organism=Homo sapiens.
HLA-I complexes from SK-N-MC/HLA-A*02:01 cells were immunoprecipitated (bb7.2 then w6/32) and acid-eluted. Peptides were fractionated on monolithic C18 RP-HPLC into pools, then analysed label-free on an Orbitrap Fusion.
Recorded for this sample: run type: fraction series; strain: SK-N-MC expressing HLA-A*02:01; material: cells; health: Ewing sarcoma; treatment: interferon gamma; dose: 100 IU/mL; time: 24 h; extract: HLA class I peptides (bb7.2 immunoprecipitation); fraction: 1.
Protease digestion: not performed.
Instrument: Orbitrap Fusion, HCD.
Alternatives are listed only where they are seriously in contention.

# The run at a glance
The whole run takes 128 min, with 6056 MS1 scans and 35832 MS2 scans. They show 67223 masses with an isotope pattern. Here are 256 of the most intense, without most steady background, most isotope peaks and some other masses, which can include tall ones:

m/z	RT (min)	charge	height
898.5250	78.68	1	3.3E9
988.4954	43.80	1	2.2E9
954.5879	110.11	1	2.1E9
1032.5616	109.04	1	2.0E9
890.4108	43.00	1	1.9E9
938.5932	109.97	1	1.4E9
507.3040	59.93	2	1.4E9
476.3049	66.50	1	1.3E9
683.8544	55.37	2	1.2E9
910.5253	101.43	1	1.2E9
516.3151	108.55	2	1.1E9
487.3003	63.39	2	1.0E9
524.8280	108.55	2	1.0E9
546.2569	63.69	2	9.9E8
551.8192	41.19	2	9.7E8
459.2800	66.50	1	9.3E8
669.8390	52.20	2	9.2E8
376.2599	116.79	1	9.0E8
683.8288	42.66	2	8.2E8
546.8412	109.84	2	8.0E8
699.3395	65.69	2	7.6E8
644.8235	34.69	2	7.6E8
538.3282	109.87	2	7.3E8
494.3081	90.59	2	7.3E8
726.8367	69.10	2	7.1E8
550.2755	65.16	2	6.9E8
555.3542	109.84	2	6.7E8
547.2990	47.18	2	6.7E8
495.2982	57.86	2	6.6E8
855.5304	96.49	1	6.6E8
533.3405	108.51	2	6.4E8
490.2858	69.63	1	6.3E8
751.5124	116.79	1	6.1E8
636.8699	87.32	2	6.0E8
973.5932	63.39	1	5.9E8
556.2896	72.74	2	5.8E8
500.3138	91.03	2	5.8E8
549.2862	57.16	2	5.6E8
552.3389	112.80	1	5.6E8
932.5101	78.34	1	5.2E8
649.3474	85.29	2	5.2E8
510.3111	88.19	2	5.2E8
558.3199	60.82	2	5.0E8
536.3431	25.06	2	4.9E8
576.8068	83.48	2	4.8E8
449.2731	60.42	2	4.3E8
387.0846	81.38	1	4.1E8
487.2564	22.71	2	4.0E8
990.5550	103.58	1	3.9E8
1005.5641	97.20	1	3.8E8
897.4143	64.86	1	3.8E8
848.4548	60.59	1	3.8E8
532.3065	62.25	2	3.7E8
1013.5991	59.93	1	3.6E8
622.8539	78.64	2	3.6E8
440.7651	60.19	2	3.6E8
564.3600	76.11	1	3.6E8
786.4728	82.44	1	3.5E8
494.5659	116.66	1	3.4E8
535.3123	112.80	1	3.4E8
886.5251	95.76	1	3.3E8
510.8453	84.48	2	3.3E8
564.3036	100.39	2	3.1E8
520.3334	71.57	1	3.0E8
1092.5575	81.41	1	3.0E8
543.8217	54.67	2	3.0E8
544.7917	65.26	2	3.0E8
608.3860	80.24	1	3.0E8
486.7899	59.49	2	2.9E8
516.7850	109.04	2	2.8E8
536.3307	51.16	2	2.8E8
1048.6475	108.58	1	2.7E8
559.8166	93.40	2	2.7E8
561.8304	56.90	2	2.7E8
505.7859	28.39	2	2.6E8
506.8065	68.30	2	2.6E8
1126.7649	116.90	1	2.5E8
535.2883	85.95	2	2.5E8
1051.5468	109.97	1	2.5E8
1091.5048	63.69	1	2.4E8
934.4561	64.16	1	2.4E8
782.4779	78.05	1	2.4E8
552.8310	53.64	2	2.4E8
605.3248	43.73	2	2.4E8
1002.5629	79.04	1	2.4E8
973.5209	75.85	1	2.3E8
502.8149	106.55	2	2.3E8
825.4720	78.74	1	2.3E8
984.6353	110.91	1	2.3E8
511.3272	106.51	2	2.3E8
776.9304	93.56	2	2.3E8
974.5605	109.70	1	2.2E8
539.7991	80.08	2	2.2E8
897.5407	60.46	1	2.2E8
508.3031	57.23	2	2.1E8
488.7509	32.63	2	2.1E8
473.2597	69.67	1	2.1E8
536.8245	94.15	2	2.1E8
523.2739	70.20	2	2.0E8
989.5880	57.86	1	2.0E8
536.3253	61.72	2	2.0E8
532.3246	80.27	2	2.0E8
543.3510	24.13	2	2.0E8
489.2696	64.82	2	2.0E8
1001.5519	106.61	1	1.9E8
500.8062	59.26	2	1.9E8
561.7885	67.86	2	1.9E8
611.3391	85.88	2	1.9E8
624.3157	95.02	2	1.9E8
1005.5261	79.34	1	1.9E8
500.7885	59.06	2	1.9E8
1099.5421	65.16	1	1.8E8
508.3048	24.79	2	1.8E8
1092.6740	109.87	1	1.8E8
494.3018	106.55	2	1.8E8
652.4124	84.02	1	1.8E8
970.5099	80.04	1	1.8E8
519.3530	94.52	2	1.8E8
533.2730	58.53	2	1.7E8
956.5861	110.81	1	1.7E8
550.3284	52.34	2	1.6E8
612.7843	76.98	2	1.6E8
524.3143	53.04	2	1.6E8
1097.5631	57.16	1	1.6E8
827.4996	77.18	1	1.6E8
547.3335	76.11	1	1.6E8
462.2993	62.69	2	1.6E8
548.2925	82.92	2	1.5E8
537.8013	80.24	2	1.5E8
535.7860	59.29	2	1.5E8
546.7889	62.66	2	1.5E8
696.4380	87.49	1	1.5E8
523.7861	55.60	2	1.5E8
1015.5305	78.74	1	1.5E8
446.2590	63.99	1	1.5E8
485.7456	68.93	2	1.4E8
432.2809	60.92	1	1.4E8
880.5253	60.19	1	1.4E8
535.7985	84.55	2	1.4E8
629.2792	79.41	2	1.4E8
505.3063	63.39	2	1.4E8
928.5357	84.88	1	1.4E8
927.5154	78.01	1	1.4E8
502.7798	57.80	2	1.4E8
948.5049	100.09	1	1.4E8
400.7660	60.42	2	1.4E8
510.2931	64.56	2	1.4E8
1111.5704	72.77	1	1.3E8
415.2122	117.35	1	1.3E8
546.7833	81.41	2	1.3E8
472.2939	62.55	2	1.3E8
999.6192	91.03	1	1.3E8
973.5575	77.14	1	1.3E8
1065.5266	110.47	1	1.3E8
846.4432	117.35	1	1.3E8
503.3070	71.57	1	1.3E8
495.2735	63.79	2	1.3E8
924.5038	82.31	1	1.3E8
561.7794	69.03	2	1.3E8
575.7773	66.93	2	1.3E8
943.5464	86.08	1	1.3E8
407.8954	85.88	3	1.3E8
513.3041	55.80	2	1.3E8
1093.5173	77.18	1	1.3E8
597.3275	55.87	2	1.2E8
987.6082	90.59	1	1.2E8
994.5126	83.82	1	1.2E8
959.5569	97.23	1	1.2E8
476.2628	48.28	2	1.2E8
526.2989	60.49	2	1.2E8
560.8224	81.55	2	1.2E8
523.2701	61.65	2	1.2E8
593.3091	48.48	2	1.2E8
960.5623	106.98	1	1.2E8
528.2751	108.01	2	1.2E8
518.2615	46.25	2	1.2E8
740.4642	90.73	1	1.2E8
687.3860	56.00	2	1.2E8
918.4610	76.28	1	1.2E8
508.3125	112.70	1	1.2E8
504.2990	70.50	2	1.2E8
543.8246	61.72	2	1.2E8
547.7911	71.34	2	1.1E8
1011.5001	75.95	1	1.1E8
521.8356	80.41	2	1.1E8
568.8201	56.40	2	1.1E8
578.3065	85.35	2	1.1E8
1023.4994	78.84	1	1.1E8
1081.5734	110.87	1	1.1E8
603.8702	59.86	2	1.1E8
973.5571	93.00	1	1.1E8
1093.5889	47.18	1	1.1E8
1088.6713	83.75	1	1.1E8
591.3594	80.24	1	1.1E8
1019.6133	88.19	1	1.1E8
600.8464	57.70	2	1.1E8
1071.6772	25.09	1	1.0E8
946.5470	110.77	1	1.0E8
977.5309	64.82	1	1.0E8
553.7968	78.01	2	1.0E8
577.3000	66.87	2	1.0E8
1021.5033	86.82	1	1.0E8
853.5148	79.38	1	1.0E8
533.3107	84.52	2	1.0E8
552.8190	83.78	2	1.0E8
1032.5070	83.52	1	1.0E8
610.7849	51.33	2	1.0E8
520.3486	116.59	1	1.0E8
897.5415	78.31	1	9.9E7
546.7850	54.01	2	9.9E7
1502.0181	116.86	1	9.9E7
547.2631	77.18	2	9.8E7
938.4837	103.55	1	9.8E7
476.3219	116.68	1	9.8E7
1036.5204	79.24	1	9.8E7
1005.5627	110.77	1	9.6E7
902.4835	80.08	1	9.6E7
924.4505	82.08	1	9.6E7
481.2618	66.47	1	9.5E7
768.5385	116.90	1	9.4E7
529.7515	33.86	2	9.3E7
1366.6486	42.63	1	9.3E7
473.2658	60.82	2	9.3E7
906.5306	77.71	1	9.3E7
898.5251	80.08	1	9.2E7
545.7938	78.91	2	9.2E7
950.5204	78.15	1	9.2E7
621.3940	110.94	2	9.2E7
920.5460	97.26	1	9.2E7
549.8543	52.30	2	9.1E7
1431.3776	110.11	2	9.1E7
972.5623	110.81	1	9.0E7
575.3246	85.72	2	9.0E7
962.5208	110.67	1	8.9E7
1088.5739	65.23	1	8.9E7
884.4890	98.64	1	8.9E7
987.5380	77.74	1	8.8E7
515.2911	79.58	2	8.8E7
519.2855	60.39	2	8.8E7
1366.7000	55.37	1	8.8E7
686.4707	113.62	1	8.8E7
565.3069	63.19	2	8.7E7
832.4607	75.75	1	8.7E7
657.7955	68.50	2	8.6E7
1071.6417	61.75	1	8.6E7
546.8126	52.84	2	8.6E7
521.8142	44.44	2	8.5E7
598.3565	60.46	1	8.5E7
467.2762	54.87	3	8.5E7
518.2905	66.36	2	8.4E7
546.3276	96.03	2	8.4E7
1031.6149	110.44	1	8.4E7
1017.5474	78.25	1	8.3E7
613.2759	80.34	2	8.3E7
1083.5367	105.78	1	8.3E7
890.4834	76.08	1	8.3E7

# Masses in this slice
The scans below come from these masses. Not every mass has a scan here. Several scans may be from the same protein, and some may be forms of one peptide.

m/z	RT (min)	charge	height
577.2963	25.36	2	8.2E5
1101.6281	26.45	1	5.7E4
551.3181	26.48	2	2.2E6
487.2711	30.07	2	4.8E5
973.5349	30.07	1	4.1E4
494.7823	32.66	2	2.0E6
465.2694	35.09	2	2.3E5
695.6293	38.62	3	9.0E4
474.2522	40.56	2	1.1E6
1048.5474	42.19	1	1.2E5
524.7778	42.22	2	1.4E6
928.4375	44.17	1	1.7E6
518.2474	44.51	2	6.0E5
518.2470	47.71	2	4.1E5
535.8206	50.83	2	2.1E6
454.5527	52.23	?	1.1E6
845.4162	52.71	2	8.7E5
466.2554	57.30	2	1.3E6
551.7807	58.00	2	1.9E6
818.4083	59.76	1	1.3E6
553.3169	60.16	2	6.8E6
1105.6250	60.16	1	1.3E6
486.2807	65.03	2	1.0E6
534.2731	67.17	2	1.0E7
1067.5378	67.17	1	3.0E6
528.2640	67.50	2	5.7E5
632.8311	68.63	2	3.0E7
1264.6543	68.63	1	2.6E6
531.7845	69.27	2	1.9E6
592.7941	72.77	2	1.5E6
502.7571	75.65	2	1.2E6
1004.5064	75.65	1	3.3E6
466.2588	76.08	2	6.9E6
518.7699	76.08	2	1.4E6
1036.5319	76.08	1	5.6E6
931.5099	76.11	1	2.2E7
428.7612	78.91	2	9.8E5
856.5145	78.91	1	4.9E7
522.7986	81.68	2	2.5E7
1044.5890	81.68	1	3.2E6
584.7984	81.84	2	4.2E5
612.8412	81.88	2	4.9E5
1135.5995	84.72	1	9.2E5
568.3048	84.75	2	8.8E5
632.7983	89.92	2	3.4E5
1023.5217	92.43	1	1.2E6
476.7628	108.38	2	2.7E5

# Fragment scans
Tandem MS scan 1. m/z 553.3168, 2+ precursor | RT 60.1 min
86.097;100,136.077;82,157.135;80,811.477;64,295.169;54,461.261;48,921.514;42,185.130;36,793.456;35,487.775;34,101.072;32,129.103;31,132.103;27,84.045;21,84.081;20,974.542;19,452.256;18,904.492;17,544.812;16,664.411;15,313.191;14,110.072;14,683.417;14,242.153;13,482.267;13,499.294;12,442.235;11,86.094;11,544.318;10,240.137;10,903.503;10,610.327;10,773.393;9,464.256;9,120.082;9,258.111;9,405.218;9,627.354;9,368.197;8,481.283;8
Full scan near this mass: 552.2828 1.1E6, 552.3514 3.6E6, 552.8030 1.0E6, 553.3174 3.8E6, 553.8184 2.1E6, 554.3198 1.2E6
Peak identities: 132.103 y1 +L, 295.169 y2 +Y, 664.411 y5 +KLQ, 793.456 y6 +E, 921.514 y7 +Q, 461.261 y7^2, 185.130 b2 +AL, 313.191 b3 +Q, 442.235 b4 +E, 683.417 b6 +KL, 811.477 b7 +Q, 974.542 b8 +Y, 487.775 b8^2, 405.218 y3-H2O, 903.503 y7-H2O, 904.492 y7-NH3, 452.256 y7-H2O^2, 157.135 a2, 544.318 prec-H2O^2, 544.812 prec-NH3^2, 242.153 int. LQ, 258.111 int. QE, 499.294 int. LQEK, 84.045 imm. E-H2O, 84.081 imm. K-NH3, 86.097 imm. L/I, 101.072 imm. Q, 136.077 imm. Y
Peptide matches:
- ALQEKLQYL 0.99
Protein: EVI5-like protein (EVI5L, Q96CN4)

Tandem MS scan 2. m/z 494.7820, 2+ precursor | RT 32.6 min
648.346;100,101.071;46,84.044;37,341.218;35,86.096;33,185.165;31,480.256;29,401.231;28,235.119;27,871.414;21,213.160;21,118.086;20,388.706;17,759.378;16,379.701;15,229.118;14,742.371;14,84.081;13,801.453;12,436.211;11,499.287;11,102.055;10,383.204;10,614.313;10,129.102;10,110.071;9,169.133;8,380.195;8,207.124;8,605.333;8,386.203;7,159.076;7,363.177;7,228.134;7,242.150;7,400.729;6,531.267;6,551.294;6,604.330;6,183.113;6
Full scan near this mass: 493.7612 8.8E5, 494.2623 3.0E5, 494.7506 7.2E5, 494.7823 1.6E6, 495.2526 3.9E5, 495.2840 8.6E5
Peak identities: 118.086 y1 +V, 383.204 y3 +HQ, 480.256 y4 +P, 551.294 y5 +A, 648.346 y6 +P, 388.706 y7^2 +Q, 213.160 b2 +VL, 341.218 b3 +Q, 228.134 y2-H2O, 229.118 y2-NH3, 759.378 y7-NH3, 380.195 y7-NH3^2, 185.165 a2, 207.124 int. PH-CO, 235.119 int. PH, 242.150 int. LQ, 363.177 int. PHQ, 531.267 int. PAPHQ, 84.044 imm. Q-NH3, 86.096 imm. L/I, 101.071 imm. Q, 110.071 imm. H
Peptide matches:
- VLQPAPHQV 0.99
Protein: Nuclear receptor corepressor 1 (NCOR1, O75376)

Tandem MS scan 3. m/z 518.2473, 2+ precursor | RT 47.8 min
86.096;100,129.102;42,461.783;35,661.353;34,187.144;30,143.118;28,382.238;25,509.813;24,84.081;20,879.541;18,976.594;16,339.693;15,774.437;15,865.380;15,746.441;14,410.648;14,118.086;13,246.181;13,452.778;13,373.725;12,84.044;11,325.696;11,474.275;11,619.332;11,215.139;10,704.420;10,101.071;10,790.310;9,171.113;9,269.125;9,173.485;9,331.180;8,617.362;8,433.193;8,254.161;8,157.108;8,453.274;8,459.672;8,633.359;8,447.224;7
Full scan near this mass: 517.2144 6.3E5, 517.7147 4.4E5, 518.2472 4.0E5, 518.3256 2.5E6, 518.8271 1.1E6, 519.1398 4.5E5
Peak identities: 118.086 y1 +V, 246.181 y2 +K, 474.275 y4 +PM, 865.380 y7 +M[Oxidation]ED, 433.193 y7^2, 171.113 b2 +GL, 790.310 b7, 143.118 a2, 84.044 imm. E-H2O, 84.081 imm. K-NH3, 86.096 imm. L/I
Peptide matches:
- GLM[Oxidation]EDPMKV 0.98
Protein: Nuclear receptor corepressor 1 (NCOR1, O75376)

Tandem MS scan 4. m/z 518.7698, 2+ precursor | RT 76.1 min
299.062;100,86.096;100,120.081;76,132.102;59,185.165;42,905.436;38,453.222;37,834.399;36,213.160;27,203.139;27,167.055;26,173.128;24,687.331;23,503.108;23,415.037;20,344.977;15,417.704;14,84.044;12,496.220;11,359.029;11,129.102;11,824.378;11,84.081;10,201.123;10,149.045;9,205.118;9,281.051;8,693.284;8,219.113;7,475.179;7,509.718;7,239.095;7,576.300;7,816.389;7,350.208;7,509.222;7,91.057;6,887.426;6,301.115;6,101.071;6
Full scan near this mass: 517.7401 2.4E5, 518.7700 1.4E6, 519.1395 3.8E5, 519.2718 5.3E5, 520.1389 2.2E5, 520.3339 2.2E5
Peak identities: 132.102 y1 +L, 203.139 y2 +A, 350.208 y3 +F, 824.378 y8, 213.160 b2 +VI, 687.331 b7, 834.399 b8 +F, 905.436 b9 +A, 816.389 b8-H2O, 887.426 b9-H2O, 185.165 a2, 173.128 int. IS-CO, 201.123 int. IS, 219.113 int. FA, 301.115 int. DGQ, 84.044 imm. Q-NH3, 86.096 imm. L/I, 101.071 imm. Q, 120.081 imm. F
Peptide matches:
- VISSDGQFAL 0.90
Protein: Small ribosomal subunit protein RACK1 (RACK1, P63244)

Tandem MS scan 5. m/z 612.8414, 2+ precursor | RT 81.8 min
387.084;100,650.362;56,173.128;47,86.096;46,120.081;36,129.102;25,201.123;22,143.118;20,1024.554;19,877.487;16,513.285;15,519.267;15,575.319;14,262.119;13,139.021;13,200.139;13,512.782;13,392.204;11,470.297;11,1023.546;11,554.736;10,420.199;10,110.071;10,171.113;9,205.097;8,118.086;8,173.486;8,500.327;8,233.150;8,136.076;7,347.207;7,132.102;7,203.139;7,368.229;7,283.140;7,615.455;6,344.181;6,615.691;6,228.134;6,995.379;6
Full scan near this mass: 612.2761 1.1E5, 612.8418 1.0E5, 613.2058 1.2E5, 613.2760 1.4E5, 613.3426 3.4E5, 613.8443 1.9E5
Peak identities: 132.102 y1 +L, 368.229 y3 +HV, 650.362 y6 +PAN, 877.487 y9 +GGL, 1024.554 y10 +F, 512.782 y10^2, 201.123 b2 +SL, 575.319 b6, 173.128 a2, 143.118 int. GL-CO, 171.113 int. GL, 205.097 int. FG, 228.134 int. GGL, 262.119 int. FGG, 283.140 int. PAN, 420.199 int. PANH, 519.267 int. PANHV, 86.096 imm. L/I, 110.071 imm. H, 120.081 imm. F, 513.285 y10^2 isotope
Peptide matches:
- SLFGGLPANHVL 0.90
Protein: Probable RNA/DNA demethylase ALKBH6 (ALKBH6, Q3KRA9)

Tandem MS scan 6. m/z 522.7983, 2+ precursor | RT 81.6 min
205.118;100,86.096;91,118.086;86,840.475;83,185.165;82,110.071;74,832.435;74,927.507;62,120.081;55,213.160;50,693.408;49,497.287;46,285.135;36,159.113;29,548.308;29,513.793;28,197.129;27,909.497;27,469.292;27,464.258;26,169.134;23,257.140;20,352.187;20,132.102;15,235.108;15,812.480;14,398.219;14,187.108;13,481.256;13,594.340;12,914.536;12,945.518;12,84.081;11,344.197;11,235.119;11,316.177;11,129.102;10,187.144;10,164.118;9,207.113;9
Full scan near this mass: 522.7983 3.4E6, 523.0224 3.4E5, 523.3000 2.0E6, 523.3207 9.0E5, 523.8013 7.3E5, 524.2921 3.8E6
Peak identities: 118.086 y1 +V, 205.118 y2 +S, 352.187 y3 +F, 548.308 y5 +PV, 832.435 y7 +FH, 945.518 y8 +I, 213.160 b2 +VI, 497.287 b4 +FH, 594.340 b5 +P, 693.408 b6 +V, 840.475 b7 +F, 927.507 b8 +S, 464.258 b8^2, 187.108 y2-H2O, 909.497 b8-H2O, 185.165 a2, 469.292 a4, 812.480 a7, 513.793 prec-H2O^2, 169.134 int. PV-CO, 197.129 int. PV, 207.113 int. FS-CO, 235.108 int. FS, 235.119 int. HP, 257.140 int. FH-CO, 285.135 int. FH, 344.197 int. PVF, 398.219 int. IFH, 481.256 int. FHPV, 86.096 imm. L/I, 110.071 imm. H, 120.081 imm. F
Peptide matches:
- VIFHPVFSV 0.99
Protein: Platelet-activating factor acetylhydrolase IB subunit beta (PAFAH1B1, P43034)

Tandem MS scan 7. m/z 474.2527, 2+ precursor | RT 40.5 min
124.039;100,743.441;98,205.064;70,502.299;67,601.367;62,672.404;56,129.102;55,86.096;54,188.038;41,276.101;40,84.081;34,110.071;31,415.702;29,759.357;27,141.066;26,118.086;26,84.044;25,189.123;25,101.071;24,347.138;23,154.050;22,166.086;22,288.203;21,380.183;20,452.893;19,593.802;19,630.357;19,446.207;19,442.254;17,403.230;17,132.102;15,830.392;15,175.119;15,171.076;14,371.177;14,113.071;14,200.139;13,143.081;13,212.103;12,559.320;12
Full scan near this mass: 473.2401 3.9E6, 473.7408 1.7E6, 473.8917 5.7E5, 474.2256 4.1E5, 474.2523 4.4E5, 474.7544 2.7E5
Peak identities: 132.102 y1 +I, 288.203 y2 +R, 403.230 y3 +D, 502.299 y4 +V, 601.367 y5 +V, 672.404 y6 +A, 743.441 y7 +A, 205.064 b2 +GM[Oxidation], 276.101 b3 +A, 347.138 b4 +A, 446.207 b5 +V, 141.066 b2-CH4SO, 212.103 b3-CH4SO, 442.254 prec-CH4SO^2, 143.081 int. AA, 86.096 imm. L/I
Peptide matches:
- GM[Oxidation]AAVVDRI 0.99
Protein: Hexokinase-2 (HK2, P52789)

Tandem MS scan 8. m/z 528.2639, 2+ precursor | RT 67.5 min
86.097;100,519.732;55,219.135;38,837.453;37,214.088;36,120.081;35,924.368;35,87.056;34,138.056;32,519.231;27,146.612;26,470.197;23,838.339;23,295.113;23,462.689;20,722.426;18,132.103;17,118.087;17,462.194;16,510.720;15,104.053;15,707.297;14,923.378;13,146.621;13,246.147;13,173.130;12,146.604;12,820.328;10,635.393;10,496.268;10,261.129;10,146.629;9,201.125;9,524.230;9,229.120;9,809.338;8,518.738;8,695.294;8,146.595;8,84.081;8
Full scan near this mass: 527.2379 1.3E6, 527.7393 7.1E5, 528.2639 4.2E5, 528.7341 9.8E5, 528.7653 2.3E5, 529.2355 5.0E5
Peak identities: 132.103 y1 +L, 219.135 y2 +S, 635.393 y5 +FLR, 722.426 y6 +S, 837.453 y7 +D, 201.125 y2-H2O, 496.268 prec-CH4SO^2, 86.097 imm. L/I, 104.053 imm. M, 120.081 imm. F
Peptide matches:
- AM[Oxidation]DSFLRSL 0.99
Protein: E3 ubiquitin-protein ligase RNF103 (RNF103, O00237)

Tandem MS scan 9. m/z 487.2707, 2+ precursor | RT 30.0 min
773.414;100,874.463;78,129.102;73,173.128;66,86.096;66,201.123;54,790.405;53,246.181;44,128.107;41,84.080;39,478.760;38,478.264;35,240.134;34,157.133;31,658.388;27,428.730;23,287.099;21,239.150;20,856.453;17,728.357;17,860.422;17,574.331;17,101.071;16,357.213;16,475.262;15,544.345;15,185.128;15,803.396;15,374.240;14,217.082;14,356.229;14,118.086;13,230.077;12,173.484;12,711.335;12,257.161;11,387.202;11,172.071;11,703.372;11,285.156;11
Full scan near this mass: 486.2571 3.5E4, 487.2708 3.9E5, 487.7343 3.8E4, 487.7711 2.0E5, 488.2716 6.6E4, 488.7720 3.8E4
Peak identities: 118.086 y1 +V, 246.181 y2 +K, 374.240 y3 +Q, 544.345 y5 +GL, 658.388 y6 +N, 773.414 y7 +D, 874.463 y8 +T, 201.123 b2 +VT, 728.357 b7, 856.453 b8 +K, 428.730 b8^2, 356.229 y3-H2O, 357.213 y3-NH3, 711.335 b7-NH3, 173.128 a2, 478.264 prec-H2O^2, 478.760 prec-NH3^2, 172.071 int. NG, 217.082 int. TD, 230.077 int. DN, 257.161 int. QK, 285.156 int. NGL, 287.099 int. DNG, 84.080 imm. K-NH3, 86.096 imm. L/I, 101.071 imm. Q
Peptide matches:
- VTDNGLQKV 0.99
Protein: Hexokinase-2 (HK2, P52789)

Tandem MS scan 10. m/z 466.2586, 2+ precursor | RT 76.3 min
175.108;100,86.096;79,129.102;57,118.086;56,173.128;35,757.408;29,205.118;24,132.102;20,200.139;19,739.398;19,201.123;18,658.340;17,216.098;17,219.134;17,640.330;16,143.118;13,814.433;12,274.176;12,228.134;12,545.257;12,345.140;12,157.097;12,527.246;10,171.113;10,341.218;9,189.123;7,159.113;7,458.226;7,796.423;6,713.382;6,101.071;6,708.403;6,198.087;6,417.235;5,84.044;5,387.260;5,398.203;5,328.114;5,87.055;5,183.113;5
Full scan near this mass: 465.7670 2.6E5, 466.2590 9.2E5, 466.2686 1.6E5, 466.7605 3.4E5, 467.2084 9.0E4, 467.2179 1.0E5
Peak identities: 118.086 y1 +V, 175.108 y2 +G, 274.176 y3 +V, 387.260 y4 +L, 201.123 b2 +SL, 545.257 b5 +SQE, 658.340 b6 +L, 757.408 b7 +V, 814.433 b8 +G, 157.097 y2-H2O, 713.382 y7-H2O, 183.113 b2-H2O, 398.203 b4-H2O, 527.246 b5-H2O, 640.330 b6-H2O, 739.398 b7-H2O, 796.423 b8-H2O, 173.128 a2, 198.087 int. SQ-H2O, 216.098 int. SQ, 345.140 int. SQE, 458.226 int. LSQE, 84.044 imm. E-H2O, 86.096 imm. L/I, 101.071 imm. Q
Peptide matches:
- SLSQELVGV 0.99
Protein: Zinc finger protein 318 (ZNF318, Q5VUA4)

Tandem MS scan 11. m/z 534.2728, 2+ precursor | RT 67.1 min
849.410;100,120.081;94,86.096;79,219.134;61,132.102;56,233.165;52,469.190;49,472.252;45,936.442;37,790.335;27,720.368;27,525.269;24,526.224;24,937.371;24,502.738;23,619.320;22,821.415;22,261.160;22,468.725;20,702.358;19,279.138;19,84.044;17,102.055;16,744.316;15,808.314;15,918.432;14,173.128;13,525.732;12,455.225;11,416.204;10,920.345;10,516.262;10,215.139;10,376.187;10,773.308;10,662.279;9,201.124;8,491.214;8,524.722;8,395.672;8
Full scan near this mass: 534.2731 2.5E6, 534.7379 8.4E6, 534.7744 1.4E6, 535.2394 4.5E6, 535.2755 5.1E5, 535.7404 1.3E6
Peak identities: 132.102 y1 +L, 219.134 y2 +S, 472.252 b4, 619.320 b5 +F, 720.368 b6 +T, 849.410 b7 +E, 936.442 b8 +S, 468.725 b8^2, 201.124 y2-H2O, 455.225 b4-NH3, 702.358 b6-H2O, 416.204 b7-H2O^2, 918.432 b8-H2O, 821.415 a7, 525.269 prec-H2O^2, 84.044 imm. E-H2O, 86.096 imm. L/I, 102.055 imm. E, 120.081 imm. F
Peptide matches:
- RLSDFTESL 0.99
Protein: Spastin (SPAST, Q9UBP0)
Probably co-isolated: FLDDGNQM[Oxidation]L/2 at m/z 534.74, with 261.160 b2, 279.138 y2, 376.187 b3, 491.214 b4, 662.279 b6, 790.335 b7, 808.314 y7, 937.371 b8

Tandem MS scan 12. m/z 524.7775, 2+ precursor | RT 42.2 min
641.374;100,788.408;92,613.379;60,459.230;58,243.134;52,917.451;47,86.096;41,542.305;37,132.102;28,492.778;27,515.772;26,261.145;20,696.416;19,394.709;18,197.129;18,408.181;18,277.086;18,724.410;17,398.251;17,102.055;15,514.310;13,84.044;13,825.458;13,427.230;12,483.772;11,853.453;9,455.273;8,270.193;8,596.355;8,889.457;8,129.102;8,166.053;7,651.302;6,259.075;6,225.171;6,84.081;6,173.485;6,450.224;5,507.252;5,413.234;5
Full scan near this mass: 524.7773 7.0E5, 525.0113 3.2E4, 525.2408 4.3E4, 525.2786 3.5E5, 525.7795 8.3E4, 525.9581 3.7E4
Peak identities: 132.102 y1 +L, 261.145 y2 +E, 408.181 y3 +M[Oxidation], 507.252 y4 +V, 651.302 y6 +GS, 270.193 b2 +RL, 398.251 b3 +Q, 455.273 b4 +G, 542.305 b5 +S, 641.374 b6 +V, 788.408 b7 +M[Oxidation], 394.709 b7^2, 917.451 b8 +E, 459.230 b8^2, 243.134 y2-H2O, 724.410 b7-CH4SO, 853.453 b8-CH4SO, 450.224 b8-H2O^2, 514.310 a5, 613.379 a6, 889.457 a8, 492.778 prec-CH4SO^2, 515.772 prec-H2O^2, 259.075 int. M[Oxidation]E-H2O, 277.086 int. M[Oxidation]E, 84.044 imm. E-H2O, 86.096 imm. L/I, 102.055 imm. E
Peptide matches:
- RLQGSVM[Oxidation]EL 0.99
Protein: Tripartite motif-containing protein 5 (TRIM5, Q9C035)

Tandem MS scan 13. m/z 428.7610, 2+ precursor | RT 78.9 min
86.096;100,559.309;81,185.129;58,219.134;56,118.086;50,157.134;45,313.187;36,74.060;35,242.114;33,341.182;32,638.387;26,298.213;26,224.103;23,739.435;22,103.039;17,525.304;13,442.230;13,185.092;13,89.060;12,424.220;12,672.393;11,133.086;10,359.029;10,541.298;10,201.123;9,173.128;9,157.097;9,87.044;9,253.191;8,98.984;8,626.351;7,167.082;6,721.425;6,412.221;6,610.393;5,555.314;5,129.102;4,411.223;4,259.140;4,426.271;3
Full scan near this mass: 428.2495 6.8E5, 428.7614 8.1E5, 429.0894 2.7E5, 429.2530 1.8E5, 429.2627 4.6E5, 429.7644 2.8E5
Peak identities: 118.086 y1 +V, 219.134 y2 +T, 559.309 y6, 672.393 y7 +I, 185.129 b2 +AL, 298.213 b3 +I, 638.387 b7, 739.435 b8 +T, 201.123 y2-H2O, 541.298 y6-H2O, 721.425 b8-H2O, 157.134 a2, 610.393 a7, 129.102 int. GV-CO, 157.097 int. GV, 167.082 int. PS-H2O, 185.092 int. PS, 224.103 int. PSG-H2O, 242.114 int. PSG, 341.182 int. PSGV, 442.230 int. PSGVT, 74.060 imm. T, 86.096 imm. L/I
Peptide matches:
- ALIPSGVTV 0.98
Protein: Separin (ESPL1, Q14674)

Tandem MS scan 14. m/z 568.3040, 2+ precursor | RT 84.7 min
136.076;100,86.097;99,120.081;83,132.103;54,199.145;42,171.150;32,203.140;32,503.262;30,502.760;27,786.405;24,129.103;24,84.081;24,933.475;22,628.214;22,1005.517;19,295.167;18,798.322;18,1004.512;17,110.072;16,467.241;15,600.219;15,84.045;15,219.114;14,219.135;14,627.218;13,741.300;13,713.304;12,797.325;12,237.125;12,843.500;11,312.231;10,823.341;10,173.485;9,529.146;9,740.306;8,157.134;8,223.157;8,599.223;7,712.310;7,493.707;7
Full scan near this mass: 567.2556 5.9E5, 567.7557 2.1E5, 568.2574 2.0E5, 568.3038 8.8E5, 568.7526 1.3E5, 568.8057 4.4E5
Relative to scan 4, this peptide measures about 99.07 Da heavier. Recurring here: that scan's y1 and y2. Shifted by that mass: scan 4's b2 to 312.231 (b3 here), b7 to 786.405 (b8 here), b8 to 933.475 (b9 here), b9 to 1004.512 (b10 here).
Peak identities: 132.103 y1 +L, 203.140 y2 +A, 199.145 b2 +VV, 312.231 b3 +I, 786.405 b8, 933.475 b9 +F, 1004.512 b10 +A, 171.150 a2, 219.114 int. FA, 84.045 imm. Q-NH3, 86.097 imm. L/I, 120.081 imm. F, 1005.517 b10 isotope
Peptide matches:
- VVISSDGQFAL 0.99
Protein: Small ribosomal subunit protein RACK1 (RACK1, P63244)

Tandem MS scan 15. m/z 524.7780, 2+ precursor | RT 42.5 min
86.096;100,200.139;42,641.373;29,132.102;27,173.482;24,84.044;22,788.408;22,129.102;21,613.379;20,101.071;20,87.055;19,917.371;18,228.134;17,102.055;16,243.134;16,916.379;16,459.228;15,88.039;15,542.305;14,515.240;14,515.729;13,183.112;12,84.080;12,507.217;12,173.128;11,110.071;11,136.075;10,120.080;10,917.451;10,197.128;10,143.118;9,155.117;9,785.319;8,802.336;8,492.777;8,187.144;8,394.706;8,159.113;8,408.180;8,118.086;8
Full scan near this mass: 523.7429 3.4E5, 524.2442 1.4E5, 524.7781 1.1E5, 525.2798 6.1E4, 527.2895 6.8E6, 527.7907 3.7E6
Same precursor as scan 12 and at about the same time. Recurring here: scan 12's b5, b6, b7, b7^2, b8, b8^2, y1 and y3.
Peak identities: 132.102 y1 +L, 408.180 y3 +M[Oxidation]E, 542.305 b5, 641.373 b6 +V, 788.408 b7 +M[Oxidation], 394.706 b7^2, 917.451 b8 +E, 459.228 b8^2, 243.134 y2-H2O, 613.379 a6, 492.777 prec-CH4SO^2, 84.044 imm. E-H2O, 86.096 imm. L/I, 101.071 imm. Q, 102.055 imm. E
Peptide matches:
- RLQGSVM[Oxidation]EL 0.98
Protein: Tripartite motif-containing protein 5 (TRIM5, Q9C035)

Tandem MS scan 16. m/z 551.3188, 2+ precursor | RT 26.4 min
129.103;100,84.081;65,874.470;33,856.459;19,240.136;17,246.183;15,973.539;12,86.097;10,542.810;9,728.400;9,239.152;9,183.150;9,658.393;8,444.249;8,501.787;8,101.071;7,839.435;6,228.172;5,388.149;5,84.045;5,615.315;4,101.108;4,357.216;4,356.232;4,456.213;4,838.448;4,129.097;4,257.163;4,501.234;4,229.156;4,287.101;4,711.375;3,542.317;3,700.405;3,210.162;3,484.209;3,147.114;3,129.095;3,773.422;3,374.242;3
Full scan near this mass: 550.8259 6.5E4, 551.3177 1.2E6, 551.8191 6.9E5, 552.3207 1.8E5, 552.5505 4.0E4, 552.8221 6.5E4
Against scan 9, this peptide measures about 128.10 Da heavier. Recurring here: that scan's y2, y3, y6, y7 and y8. Moved by the same mass: scan 9's b7 to 856.459 (b8 here).
Peak identities: 246.183 y2 +KV, 374.242 y3 +Q, 658.393 y6 +NGL, 773.422 y7 +D, 874.470 y8 +T, 973.539 y9 +V, 228.172 b2 +KV, 444.249 b4 +TD, 615.315 b6 +NG, 728.400 b7 +L, 856.459 b8 +Q, 229.156 y2-NH3, 356.232 y3-H2O, 357.216 y3-NH3, 210.162 b2-H2O, 711.375 b7-NH3, 838.448 b8-H2O, 839.435 b8-NH3, 101.108 a1, 700.405 a7, 542.317 prec-H2O^2, 542.810 prec-NH3^2, 287.101 int. DNG, 388.149 int. TDNG, 84.045 imm. Q-NH3, 84.081 imm. K-NH3, 86.097 imm. L/I, 101.071 imm. Q
Peptide matches:
- KVTDNGLQKV 0.99
Protein: Hexokinase-2 (HK2, P52789)

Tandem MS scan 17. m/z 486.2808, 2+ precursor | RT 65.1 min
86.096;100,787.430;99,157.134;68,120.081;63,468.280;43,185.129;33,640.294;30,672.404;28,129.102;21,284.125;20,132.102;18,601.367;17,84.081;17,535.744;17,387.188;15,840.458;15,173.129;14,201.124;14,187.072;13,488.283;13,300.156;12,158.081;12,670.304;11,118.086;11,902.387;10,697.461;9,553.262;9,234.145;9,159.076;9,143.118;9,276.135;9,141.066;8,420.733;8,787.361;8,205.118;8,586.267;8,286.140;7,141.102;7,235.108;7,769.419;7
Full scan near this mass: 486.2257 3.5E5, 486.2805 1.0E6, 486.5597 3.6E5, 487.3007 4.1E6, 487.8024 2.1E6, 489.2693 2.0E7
Peak identities: 132.102 y1 +L, 488.283 y4 +REA, 601.367 y5 +I, 672.404 y6 +A, 787.430 y7 +D, 185.129 b2 +AL, 300.156 b3 +D, 769.419 b7, 840.458 b8 +A, 420.733 b8^2, 157.134 a2, 159.076 int. DA-CO, 187.072 int. DA, 86.096 imm. L/I
Peptide matches:
- ALDAIREAL 0.99
Protein: Separin (ESPL1, Q14674)

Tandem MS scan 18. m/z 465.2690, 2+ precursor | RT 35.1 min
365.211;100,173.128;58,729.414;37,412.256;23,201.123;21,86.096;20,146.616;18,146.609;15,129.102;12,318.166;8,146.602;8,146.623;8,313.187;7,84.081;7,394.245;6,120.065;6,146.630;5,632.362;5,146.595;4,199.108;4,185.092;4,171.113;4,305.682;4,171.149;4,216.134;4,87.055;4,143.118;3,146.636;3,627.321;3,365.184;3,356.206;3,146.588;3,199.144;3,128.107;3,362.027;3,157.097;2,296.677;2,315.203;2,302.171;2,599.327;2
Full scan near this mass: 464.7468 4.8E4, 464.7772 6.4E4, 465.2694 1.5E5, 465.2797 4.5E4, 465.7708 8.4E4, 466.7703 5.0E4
Peak identities: 120.065 y1 +T, 318.166 y3 +PT, 632.362 y6 +SKV, 729.414 y7 +P, 365.211 y7^2, 201.123 b2 +SL, 356.206 y7-H2O^2, 173.128 a2, 157.097 int. PS-CO, 171.113 int. PT-CO, 185.092 int. PS, 199.108 int. PT, 216.134 int. SK, 313.187 int. PSK, 315.203 int. SKV, 412.256 int. PSKV, 84.081 imm. K-NH3, 86.096 imm. L/I
Peptide matches:
- SLPSKVPTT 0.98
Protein: Mitochondrial antiviral-signaling protein (MAVS, Q7Z434)

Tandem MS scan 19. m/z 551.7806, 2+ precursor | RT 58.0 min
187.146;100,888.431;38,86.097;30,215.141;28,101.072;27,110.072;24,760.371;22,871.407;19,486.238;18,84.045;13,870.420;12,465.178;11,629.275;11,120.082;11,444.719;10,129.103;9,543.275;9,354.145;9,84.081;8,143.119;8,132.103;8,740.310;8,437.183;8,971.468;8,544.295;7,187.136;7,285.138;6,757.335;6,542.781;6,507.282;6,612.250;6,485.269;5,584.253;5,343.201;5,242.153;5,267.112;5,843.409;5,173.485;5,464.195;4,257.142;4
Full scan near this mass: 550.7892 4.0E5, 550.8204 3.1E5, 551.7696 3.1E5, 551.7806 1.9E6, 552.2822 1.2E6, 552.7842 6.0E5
Peak identities: 132.103 y1 +L, 544.295 y4 +HFQ, 760.371 y6 +SE, 888.431 y7 +Q, 444.719 y7^2, 215.141 b2 +TL, 343.201 b3 +Q, 843.409 b7, 971.468 b8 +Q, 486.238 b8^2, 242.153 y2-H2O, 870.420 y7-H2O, 871.407 y7-NH3, 187.146 a2, 542.781 prec-H2O^2, 543.275 prec-NH3^2, 257.142 int. HF-CO, 267.112 int. EH, 285.138 int. HF, 354.145 int. SEH, 84.045 imm. E-H2O, 86.097 imm. L/I, 101.072 imm. Q, 110.072 imm. H, 120.082 imm. F
Peptide matches:
- TLQSEHFQL 0.99
Protein: Syntaxin-binding protein 5 (STXBP5, Q5T5C0)

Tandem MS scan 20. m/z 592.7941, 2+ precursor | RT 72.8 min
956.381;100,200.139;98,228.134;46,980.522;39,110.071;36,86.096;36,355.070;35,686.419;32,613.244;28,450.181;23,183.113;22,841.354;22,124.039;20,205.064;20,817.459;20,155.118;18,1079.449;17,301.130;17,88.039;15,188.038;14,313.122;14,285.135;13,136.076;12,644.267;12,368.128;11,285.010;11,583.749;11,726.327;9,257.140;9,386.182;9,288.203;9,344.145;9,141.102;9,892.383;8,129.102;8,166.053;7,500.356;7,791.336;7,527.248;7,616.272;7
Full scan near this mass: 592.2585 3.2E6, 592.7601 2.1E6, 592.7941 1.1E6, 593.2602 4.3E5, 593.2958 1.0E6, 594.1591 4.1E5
Peak identities: 288.203 y2 +RL, 500.356 y4 +LV, 686.419 y6 +GE, 817.459 y7 +M, 980.522 y8 +Y, 205.064 b2 +GM[Oxidation], 368.128 b3 +Y, 527.248 b9^2, 86.096 imm. L/I, 136.076 imm. Y
Peptide matches:
- GM[Oxidation]YMGELVRL 0.99
Protein: Hexokinase-2 (HK2, P52789)
Probably co-isolated: NLDDIYHFM[Oxidation]/2 at m/z 592.26, with 166.053 y1, 228.134 b2, 313.122 y2, 450.181 y3, 613.244 y4, 726.327 y5, 841.354 y6, 956.381 y7

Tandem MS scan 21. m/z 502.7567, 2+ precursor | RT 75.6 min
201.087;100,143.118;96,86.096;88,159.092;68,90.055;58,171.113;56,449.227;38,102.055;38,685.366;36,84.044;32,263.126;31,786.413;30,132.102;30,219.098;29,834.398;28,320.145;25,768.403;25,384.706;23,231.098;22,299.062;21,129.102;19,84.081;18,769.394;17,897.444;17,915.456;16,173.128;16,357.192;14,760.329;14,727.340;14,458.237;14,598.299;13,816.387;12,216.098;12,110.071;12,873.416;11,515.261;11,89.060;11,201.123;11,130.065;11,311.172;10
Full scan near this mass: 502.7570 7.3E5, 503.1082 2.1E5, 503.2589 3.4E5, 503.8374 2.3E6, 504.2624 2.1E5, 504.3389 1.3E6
Peak identities: 90.055 y1 +A, 219.098 y2 +E, 320.145 y3 +T, 834.398 y7, 171.113 b2 +AV, 357.192 b3 +W, 458.237 b4 +T, 685.366 b6 +NL, 786.413 b7 +T, 915.456 b8 +E, 201.087 y2-H2O, 816.387 y7-H2O, 768.403 b7-H2O, 769.394 b7-NH3, 897.444 b8-H2O, 143.118 a2, 216.098 int. TN, 231.098 int. TE, 515.261 int. WTNL, 84.044 imm. E-H2O, 86.096 imm. L/I, 102.055 imm. E, 159.092 imm. W
Peptide matches:
- AVWTNLTEA 0.99
Protein: Pituitary homeobox 2 (PITX2, Q99697) (or a close relative)

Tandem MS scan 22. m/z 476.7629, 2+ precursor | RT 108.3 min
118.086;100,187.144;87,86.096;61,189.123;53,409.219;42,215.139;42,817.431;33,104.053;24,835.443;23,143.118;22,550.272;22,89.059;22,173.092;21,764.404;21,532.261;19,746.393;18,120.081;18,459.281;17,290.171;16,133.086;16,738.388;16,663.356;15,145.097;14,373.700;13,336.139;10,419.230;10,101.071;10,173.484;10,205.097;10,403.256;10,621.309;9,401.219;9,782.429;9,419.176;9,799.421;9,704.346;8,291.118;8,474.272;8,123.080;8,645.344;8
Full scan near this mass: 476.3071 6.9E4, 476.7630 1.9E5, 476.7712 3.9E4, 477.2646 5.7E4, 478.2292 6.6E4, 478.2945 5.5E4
Peak identities: 118.086 y1 +V, 189.123 y2 +A, 290.171 y3 +T, 403.256 y4 +I, 738.388 y7 +FGM, 215.139 b2 +TL, 419.230 b4 +FG, 550.272 b5 +M, 663.356 b6 +I, 764.404 b7 +T, 835.443 b8 +A, 401.219 b4-H2O, 532.261 b5-H2O, 645.344 b6-H2O, 746.393 b7-H2O, 817.431 b8-H2O, 187.144 a2, 145.097 int. TA-CO, 173.092 int. TA, 205.097 int. FG, 336.139 int. FGM, 86.096 imm. L/I, 104.053 imm. M, 120.081 imm. F
Peptide matches:
- TLFGMITAV 0.99
Protein: Solute carrier family 23 member 1 (SLC23A1, Q9UHI7) (or a close relative)

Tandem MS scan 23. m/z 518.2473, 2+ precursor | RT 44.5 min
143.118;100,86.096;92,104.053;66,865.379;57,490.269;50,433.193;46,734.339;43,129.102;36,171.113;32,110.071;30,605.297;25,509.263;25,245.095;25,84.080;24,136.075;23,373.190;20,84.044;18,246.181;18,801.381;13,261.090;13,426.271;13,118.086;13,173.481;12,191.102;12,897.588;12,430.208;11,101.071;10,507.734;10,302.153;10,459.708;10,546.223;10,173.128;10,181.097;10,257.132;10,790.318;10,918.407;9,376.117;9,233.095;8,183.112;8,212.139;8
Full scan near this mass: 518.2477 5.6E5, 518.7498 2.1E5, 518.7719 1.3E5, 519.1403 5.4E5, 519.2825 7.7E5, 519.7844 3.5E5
The same precursor as scan 3, but 3 min earlier. A modification may sit on another residue here, which would move the fragments between the two sites. The peaks in common include scan 3's b2, b7, y1, y2, y7 and y7^2.
Peak identities: 118.086 y1 +V, 246.181 y2 +K, 490.269 y4 +PM[Oxidation], 605.297 y5 +D, 734.339 y6 +E, 865.379 y7 +M, 433.193 y7^2, 171.113 b2 +GL, 302.153 b3 +M, 546.223 b5 +ED, 790.318 b7 +PM[Oxidation], 918.407 b8 +K, 459.708 b8^2, 426.271 y4-CH4SO, 801.381 y7-CH4SO, 143.118 a2, 233.095 int. ME-CO, 245.095 int. PM[Oxidation], 261.090 int. ME, 373.190 int. PM[Oxidation]K, 376.117 int. MED, 84.044 imm. E-H2O, 84.080 imm. K-NH3, 86.096 imm. L/I, 104.053 imm. M
Peptide matches:
- GLMEDPM[Oxidation]KV 0.99
Protein: Nuclear receptor corepressor 1 (NCOR1, O75376)

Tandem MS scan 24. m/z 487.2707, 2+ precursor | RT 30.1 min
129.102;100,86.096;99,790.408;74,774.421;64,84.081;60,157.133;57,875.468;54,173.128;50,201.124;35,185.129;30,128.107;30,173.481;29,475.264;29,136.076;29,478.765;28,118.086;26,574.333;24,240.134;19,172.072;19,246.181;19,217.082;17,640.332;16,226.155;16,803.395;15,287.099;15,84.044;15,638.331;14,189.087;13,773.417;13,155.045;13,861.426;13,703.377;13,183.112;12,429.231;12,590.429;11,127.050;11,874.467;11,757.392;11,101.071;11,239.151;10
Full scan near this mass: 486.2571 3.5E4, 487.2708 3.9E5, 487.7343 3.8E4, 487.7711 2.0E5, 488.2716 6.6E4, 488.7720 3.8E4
Same precursor as scan 9 and at about the same time. Shared peaks include scan 9's b2, y1, y2, y7 and y8.
Peak identities: 118.086 y1 +V, 246.181 y2 +K, 773.417 y7, 874.467 y8 +T, 201.124 b2 +VT, 183.112 b2-H2O, 173.128 a2, 287.099 int. DNG, 84.044 imm. Q-NH3, 84.081 imm. K-NH3, 86.096 imm. L/I, 101.071 imm. Q
Peptide matches:
- VTDNGLQKV 0.98
Protein: Hexokinase-2 (HK2, P52789)

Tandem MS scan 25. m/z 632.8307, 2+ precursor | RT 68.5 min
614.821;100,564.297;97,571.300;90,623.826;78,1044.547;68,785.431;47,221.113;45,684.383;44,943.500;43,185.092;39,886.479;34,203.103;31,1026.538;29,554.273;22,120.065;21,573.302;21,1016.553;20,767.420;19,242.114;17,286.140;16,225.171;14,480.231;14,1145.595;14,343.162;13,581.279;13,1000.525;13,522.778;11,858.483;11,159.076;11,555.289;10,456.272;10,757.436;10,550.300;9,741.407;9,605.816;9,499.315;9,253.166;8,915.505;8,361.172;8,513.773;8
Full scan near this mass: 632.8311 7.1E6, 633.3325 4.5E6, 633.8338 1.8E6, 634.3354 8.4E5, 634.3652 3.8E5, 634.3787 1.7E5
Peak identities: 120.065 y1 +T, 221.113 y2 +T, 480.231 y5 +TGT, 581.279 y6 +T, 456.272 b3 +RLW, 571.300 b4 +D, 684.383 b5 +L, 785.431 b6 +T, 886.479 b7 +T, 943.500 b8 +G, 1044.547 b9 +T, 522.778 b9^2, 1145.595 b10 +T, 573.302 b10^2, 203.103 y2-H2O, 361.172 y4-H2O, 253.166 b2-NH3, 554.273 b4-NH3, 767.420 b6-H2O, 1026.538 b9-H2O, 513.773 b9-H2O^2, 564.297 b10-H2O^2, 757.436 a6, 858.483 a7, 915.505 a8, 1016.553 a9, 623.826 prec-H2O^2, 159.076 int. TG
Peptide matches:
- RLWDLTTGTTT 0.99
Protein: Small ribosomal subunit protein RACK1 (RACK1, P63244)

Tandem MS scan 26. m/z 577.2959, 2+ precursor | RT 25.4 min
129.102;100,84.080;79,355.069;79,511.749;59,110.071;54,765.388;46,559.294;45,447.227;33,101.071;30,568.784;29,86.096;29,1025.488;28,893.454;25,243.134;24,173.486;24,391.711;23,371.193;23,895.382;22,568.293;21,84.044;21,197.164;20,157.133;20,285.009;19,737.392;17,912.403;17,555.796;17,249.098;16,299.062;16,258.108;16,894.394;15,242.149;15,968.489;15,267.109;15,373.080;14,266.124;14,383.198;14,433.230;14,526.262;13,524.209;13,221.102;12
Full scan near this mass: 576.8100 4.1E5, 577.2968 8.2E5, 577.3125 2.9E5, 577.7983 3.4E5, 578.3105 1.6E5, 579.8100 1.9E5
Peak identities: 526.262 y4, 912.403 y7 +QEE, 1025.488 y8 +L, 765.388 b6, 383.198 b6^2, 893.454 b7 +Q, 447.227 b7^2, 511.749 b8^2 +E, 243.134 y2-H2O, 371.193 y3-H2O, 894.394 y7-H2O, 895.382 y7-NH3, 737.392 a6, 568.293 prec-H2O^2, 568.784 prec-NH3^2, 242.149 int. LQ, 249.098 int. EH-H2O, 258.108 int. QE, 266.124 int. HQ, 267.109 int. EH, 524.209 int. QEEH, 84.044 imm. E-H2O, 84.080 imm. K-NH3, 86.096 imm. L/I, 101.071 imm. Q, 110.071 imm. H
Peptide matches:
- KLQEEHQEL 0.99
Protein: Patched domain-containing protein 4 (PTCHD4, Q6ZW05)

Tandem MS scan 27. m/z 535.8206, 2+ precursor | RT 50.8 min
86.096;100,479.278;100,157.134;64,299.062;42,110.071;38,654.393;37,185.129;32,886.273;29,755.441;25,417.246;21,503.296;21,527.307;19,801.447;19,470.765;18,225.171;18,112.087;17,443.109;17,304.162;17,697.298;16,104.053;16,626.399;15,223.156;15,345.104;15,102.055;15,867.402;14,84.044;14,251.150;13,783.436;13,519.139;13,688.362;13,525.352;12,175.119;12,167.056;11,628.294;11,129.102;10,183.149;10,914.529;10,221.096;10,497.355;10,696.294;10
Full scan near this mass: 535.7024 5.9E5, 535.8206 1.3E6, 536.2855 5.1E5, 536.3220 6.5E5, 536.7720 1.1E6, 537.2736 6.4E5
Peak identities: no ion series assigned
Peptide matches: no confident match

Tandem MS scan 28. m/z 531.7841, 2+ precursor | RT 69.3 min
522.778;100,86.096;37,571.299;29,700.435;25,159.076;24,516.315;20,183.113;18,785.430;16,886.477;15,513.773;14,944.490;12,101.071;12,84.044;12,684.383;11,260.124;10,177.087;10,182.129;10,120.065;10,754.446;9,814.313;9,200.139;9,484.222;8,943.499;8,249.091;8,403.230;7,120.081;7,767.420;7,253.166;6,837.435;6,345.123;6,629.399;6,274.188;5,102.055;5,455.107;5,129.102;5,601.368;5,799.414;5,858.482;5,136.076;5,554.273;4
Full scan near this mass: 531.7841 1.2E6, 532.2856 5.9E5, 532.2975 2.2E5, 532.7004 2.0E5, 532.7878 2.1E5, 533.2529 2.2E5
Relative to scan 25, this peptide measures about 202.09 Da lighter. Shared peaks include that scan's b4, b5, b6, b7, b8 and y1.
Peak identities: 120.065 y1 +T, 177.087 y2 +G, 571.299 b4, 684.383 b5 +L, 785.430 b6 +T, 886.477 b7 +T, 943.499 b8 +G, 102.055 y1-H2O, 159.076 y2-H2O, 260.124 y3-H2O, 253.166 b2-NH3, 554.273 b4-NH3, 767.420 b6-H2O, 858.482 a7, 522.778 prec-H2O^2, 86.096 imm. L/I
Peptide matches:
- RLWDLTTGT 0.99
Protein: Small ribosomal subunit protein RACK1 (RACK1, P63244)

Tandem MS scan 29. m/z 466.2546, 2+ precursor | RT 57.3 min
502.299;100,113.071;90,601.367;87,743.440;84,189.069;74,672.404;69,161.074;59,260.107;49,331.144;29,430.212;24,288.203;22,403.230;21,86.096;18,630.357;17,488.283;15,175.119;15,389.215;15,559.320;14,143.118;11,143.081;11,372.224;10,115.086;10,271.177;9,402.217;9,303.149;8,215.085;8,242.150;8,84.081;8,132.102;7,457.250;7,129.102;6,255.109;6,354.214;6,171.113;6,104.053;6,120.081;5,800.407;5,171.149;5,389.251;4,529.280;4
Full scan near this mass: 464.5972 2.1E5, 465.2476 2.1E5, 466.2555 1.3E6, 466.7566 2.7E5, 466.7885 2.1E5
Relative to scan 7, this peptide measures about 16.00 Da lighter. The peaks in common include scan 7's y1, y2, y3, y4, y5, y6 and y7. Moved by the same mass: scan 7's b2 to 189.069, b3 to 260.107, b4 to 331.144, b5 to 430.212.
Peak identities: 132.102 y1 +I, 288.203 y2 +R, 403.230 y3 +D, 502.299 y4 +V, 601.367 y5 +V, 672.404 y6 +A, 743.440 y7 +A, 372.224 y7^2, 189.069 b2 +GM, 260.107 b3 +A, 331.144 b4 +A, 430.212 b5 +V, 529.280 b6 +V, 800.407 b8 +DR, 271.177 y2-NH3, 161.074 a2, 303.149 a4, 402.217 a5, 457.250 prec-H2O^2, 115.086 int. AA-CO, 143.081 int. AA, 143.118 int. AV-CO, 171.113 int. AV, 242.150 int. AAV, 86.096 imm. L/I, 104.053 imm. M
Peptide matches:
- GMAAVVDRI 0.99
Protein: Hexokinase-2 (HK2, P52789)

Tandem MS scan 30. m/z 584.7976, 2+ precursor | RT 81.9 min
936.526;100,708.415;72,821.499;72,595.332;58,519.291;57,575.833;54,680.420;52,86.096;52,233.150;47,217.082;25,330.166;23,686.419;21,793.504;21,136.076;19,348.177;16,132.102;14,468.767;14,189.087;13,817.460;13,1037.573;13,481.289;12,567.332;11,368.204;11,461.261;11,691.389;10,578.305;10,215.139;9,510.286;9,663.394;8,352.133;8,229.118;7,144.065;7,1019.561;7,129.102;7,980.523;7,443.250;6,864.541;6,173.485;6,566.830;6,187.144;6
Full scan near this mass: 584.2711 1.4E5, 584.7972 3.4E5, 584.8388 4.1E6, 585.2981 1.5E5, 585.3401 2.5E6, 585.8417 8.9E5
Against scan 20, the neutral mass is about 15.99 Da lighter. Shared peaks include that scan's y6, y7 and y8. Shifted by that mass: that scan's b3 to 352.133.
Peak identities: 132.102 y1 +L, 686.419 y6, 817.460 y7 +M, 980.523 y8 +Y, 352.133 b3 +GMY, 86.096 imm. L/I, 136.076 imm. Y
Peptide matches:
- GMYMGELVRL 0.90
Protein: Hexokinase-2 (HK2, P52789)
Probably co-isolated: NPRLNILDTL/2 at m/z 584.84, with 233.150 y2, 348.177 y3, 368.204 b3, 461.261 y4, 481.289 b4, 595.332 b5, 708.415 b6, 821.499 b7, 936.526 b8, 1037.573 b9

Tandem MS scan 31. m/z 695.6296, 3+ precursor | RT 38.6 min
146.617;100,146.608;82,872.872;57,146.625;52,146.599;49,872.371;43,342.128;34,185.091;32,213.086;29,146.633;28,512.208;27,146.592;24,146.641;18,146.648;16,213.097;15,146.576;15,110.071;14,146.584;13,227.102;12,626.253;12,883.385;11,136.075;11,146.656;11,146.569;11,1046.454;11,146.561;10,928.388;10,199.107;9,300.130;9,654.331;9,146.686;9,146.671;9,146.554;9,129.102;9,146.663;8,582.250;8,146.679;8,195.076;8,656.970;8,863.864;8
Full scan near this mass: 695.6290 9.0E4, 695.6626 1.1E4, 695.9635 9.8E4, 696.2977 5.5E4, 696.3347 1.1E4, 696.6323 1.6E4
Peak identities: 213.097 y2 +HG, 300.130 y3 +S, 512.208 y5 +PD, 626.253 y6 +N, 883.385 y8 +EK, 1046.454 y9 +Y, 872.371 y15^2, 213.086 b2 +DP, 342.128 b3 +E, 863.864 y15-NH3^2, 195.076 b2-H2O, 185.091 a2, 110.071 imm. H, 136.075 imm. Y, 872.872 y15^2 isotope
Peptide matches:
- DPEPEDENLYEKNPDSHG 0.90
Protein: NADH dehydrogenase [ubiquinone] 1 beta subcomplex subunit 11, mitochondrial (NDUFB11, Q9NX14)

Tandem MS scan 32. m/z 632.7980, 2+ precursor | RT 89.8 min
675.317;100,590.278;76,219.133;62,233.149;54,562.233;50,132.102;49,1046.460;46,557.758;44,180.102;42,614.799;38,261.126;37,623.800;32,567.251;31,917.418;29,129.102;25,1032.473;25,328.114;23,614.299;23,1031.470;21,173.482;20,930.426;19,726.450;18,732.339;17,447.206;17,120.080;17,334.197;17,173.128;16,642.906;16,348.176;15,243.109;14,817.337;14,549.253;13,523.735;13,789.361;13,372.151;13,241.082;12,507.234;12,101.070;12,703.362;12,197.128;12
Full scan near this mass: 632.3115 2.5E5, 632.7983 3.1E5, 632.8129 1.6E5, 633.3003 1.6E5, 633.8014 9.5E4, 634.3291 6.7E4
Peak identities: 132.102 y1 +L, 219.133 y2 +S, 348.176 y3 +E, 590.278 y6 +GGQ, 703.362 y7 +I, 261.126 b2 +LM[Oxidation], 447.206 b3 +W, 562.233 b4 +D, 675.317 b5 +I, 732.339 b6 +G, 789.361 b7 +G, 917.418 b8 +Q, 1046.460 b9 +E, 197.128 b2-CH4SO, 243.109 int. GGQ, 372.151 int. GGQE, 101.070 imm. Q
Peptide matches:
- LM[Oxidation]WDIGGQESL 0.99
Protein: ADP-ribosylation factor-like protein 5A (ARL5A, Q9Y689) (or a close relative)

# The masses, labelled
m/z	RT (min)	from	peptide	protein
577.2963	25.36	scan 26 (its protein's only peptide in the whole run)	KLQEEHQEL	PTCHD4 (rests on one peptide)
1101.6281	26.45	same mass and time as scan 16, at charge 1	KVTDNGLQKV	HK2
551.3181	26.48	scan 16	KVTDNGLQKV	HK2
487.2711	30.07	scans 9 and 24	VTDNGLQKV	HK2
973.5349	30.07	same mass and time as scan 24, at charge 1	VTDNGLQKV	HK2
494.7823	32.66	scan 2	VLQPAPHQV	NCOR1
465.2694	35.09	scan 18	SLPSKVPTT	MAVS
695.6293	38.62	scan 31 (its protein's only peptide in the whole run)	DPEPEDENLYEKNPDSHG	NDUFB11 (rests on one peptide)
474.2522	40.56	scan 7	GM[Oxidation]AAVVDRI	HK2
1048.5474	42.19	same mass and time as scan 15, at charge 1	RLQGSVM[Oxidation]EL	TRIM5
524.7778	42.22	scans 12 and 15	RLQGSVM[Oxidation]EL	TRIM5
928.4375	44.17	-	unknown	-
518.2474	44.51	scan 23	GLMEDPM[Oxidation]KV	NCOR1
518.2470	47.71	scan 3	GLM[Oxidation]EDPMKV	NCOR1
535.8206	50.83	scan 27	unknown	-
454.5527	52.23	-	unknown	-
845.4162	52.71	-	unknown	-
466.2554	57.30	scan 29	GMAAVVDRI	HK2
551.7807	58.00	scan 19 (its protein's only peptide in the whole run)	TLQSEHFQL	STXBP5 (rests on one peptide)
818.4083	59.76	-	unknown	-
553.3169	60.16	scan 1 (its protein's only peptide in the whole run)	ALQEKLQYL	EVI5L (rests on one peptide)
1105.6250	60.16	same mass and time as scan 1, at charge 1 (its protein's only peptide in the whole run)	ALQEKLQYL	EVI5L (rests on one peptide)
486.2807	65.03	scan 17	ALDAIREAL	ESPL1
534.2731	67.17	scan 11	RLSDFTESL	SPAST
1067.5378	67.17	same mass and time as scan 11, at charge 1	RLSDFTESL	SPAST
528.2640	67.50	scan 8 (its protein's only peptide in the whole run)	AM[Oxidation]DSFLRSL	RNF103 (rests on one peptide)
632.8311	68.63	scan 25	RLWDLTTGTTT	RACK1
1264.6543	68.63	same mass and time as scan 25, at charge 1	RLWDLTTGTTT	RACK1
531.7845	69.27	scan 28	RLWDLTTGT	RACK1
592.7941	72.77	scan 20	GM[Oxidation]YMGELVRL	HK2
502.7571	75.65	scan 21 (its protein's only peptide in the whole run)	AVWTNLTEA	PITX2 (or a close relative) (rests on one peptide)
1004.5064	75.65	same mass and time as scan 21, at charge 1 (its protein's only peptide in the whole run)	AVWTNLTEA	PITX2 (or a close relative) (rests on one peptide)
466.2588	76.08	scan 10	SLSQELVGV	ZNF318
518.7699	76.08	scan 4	VISSDGQFAL	RACK1
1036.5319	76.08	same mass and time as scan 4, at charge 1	VISSDGQFAL	RACK1
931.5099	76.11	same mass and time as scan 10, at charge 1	SLSQELVGV	ZNF318
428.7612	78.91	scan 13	ALIPSGVTV	ESPL1
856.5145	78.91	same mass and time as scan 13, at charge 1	ALIPSGVTV	ESPL1
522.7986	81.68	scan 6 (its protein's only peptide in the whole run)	VIFHPVFSV	PAFAH1B1 (rests on one peptide)
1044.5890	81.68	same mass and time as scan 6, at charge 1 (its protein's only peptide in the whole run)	VIFHPVFSV	PAFAH1B1 (rests on one peptide)
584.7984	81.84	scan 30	GMYMGELVRL	HK2
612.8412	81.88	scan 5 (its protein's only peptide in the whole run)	SLFGGLPANHVL	ALKBH6 (rests on one peptide)
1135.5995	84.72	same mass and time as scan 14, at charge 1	VVISSDGQFAL	RACK1
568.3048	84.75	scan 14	VVISSDGQFAL	RACK1
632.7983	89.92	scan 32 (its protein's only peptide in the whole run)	LM[Oxidation]WDIGGQESL	ARL5A (or a close relative) (rests on one peptide)
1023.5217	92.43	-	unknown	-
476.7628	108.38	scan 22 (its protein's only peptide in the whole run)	TLFGMITAV	SLC23A1 (or a close relative) (rests on one peptide)

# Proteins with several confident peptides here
- Scans 2, 3 and 23: 2 peptides of Nuclear receptor corepressor 1 (NCOR1, O75376). These scans cover residues 422-430 and 1006-1014 of its 2440 residues.
- Scans 4, 14, 25 and 28: 4 peptides of Small ribosomal subunit protein RACK1 (RACK1, P63244). These scans cover residues 69-79 and 88-98 of its 317 residues.
- Scans 7, 9, 16, 20, 24, 29 and 30: 4 peptides of Hexokinase-2 (HK2, P52789). These scans cover residues 96-105, 299-308 and 837-845 of its 917 residues.
- Scans 13 and 17: 2 peptides of Separin (ESPL1, Q14674). These scans cover residues 649-657 and 1700-1708 of its 2120 residues.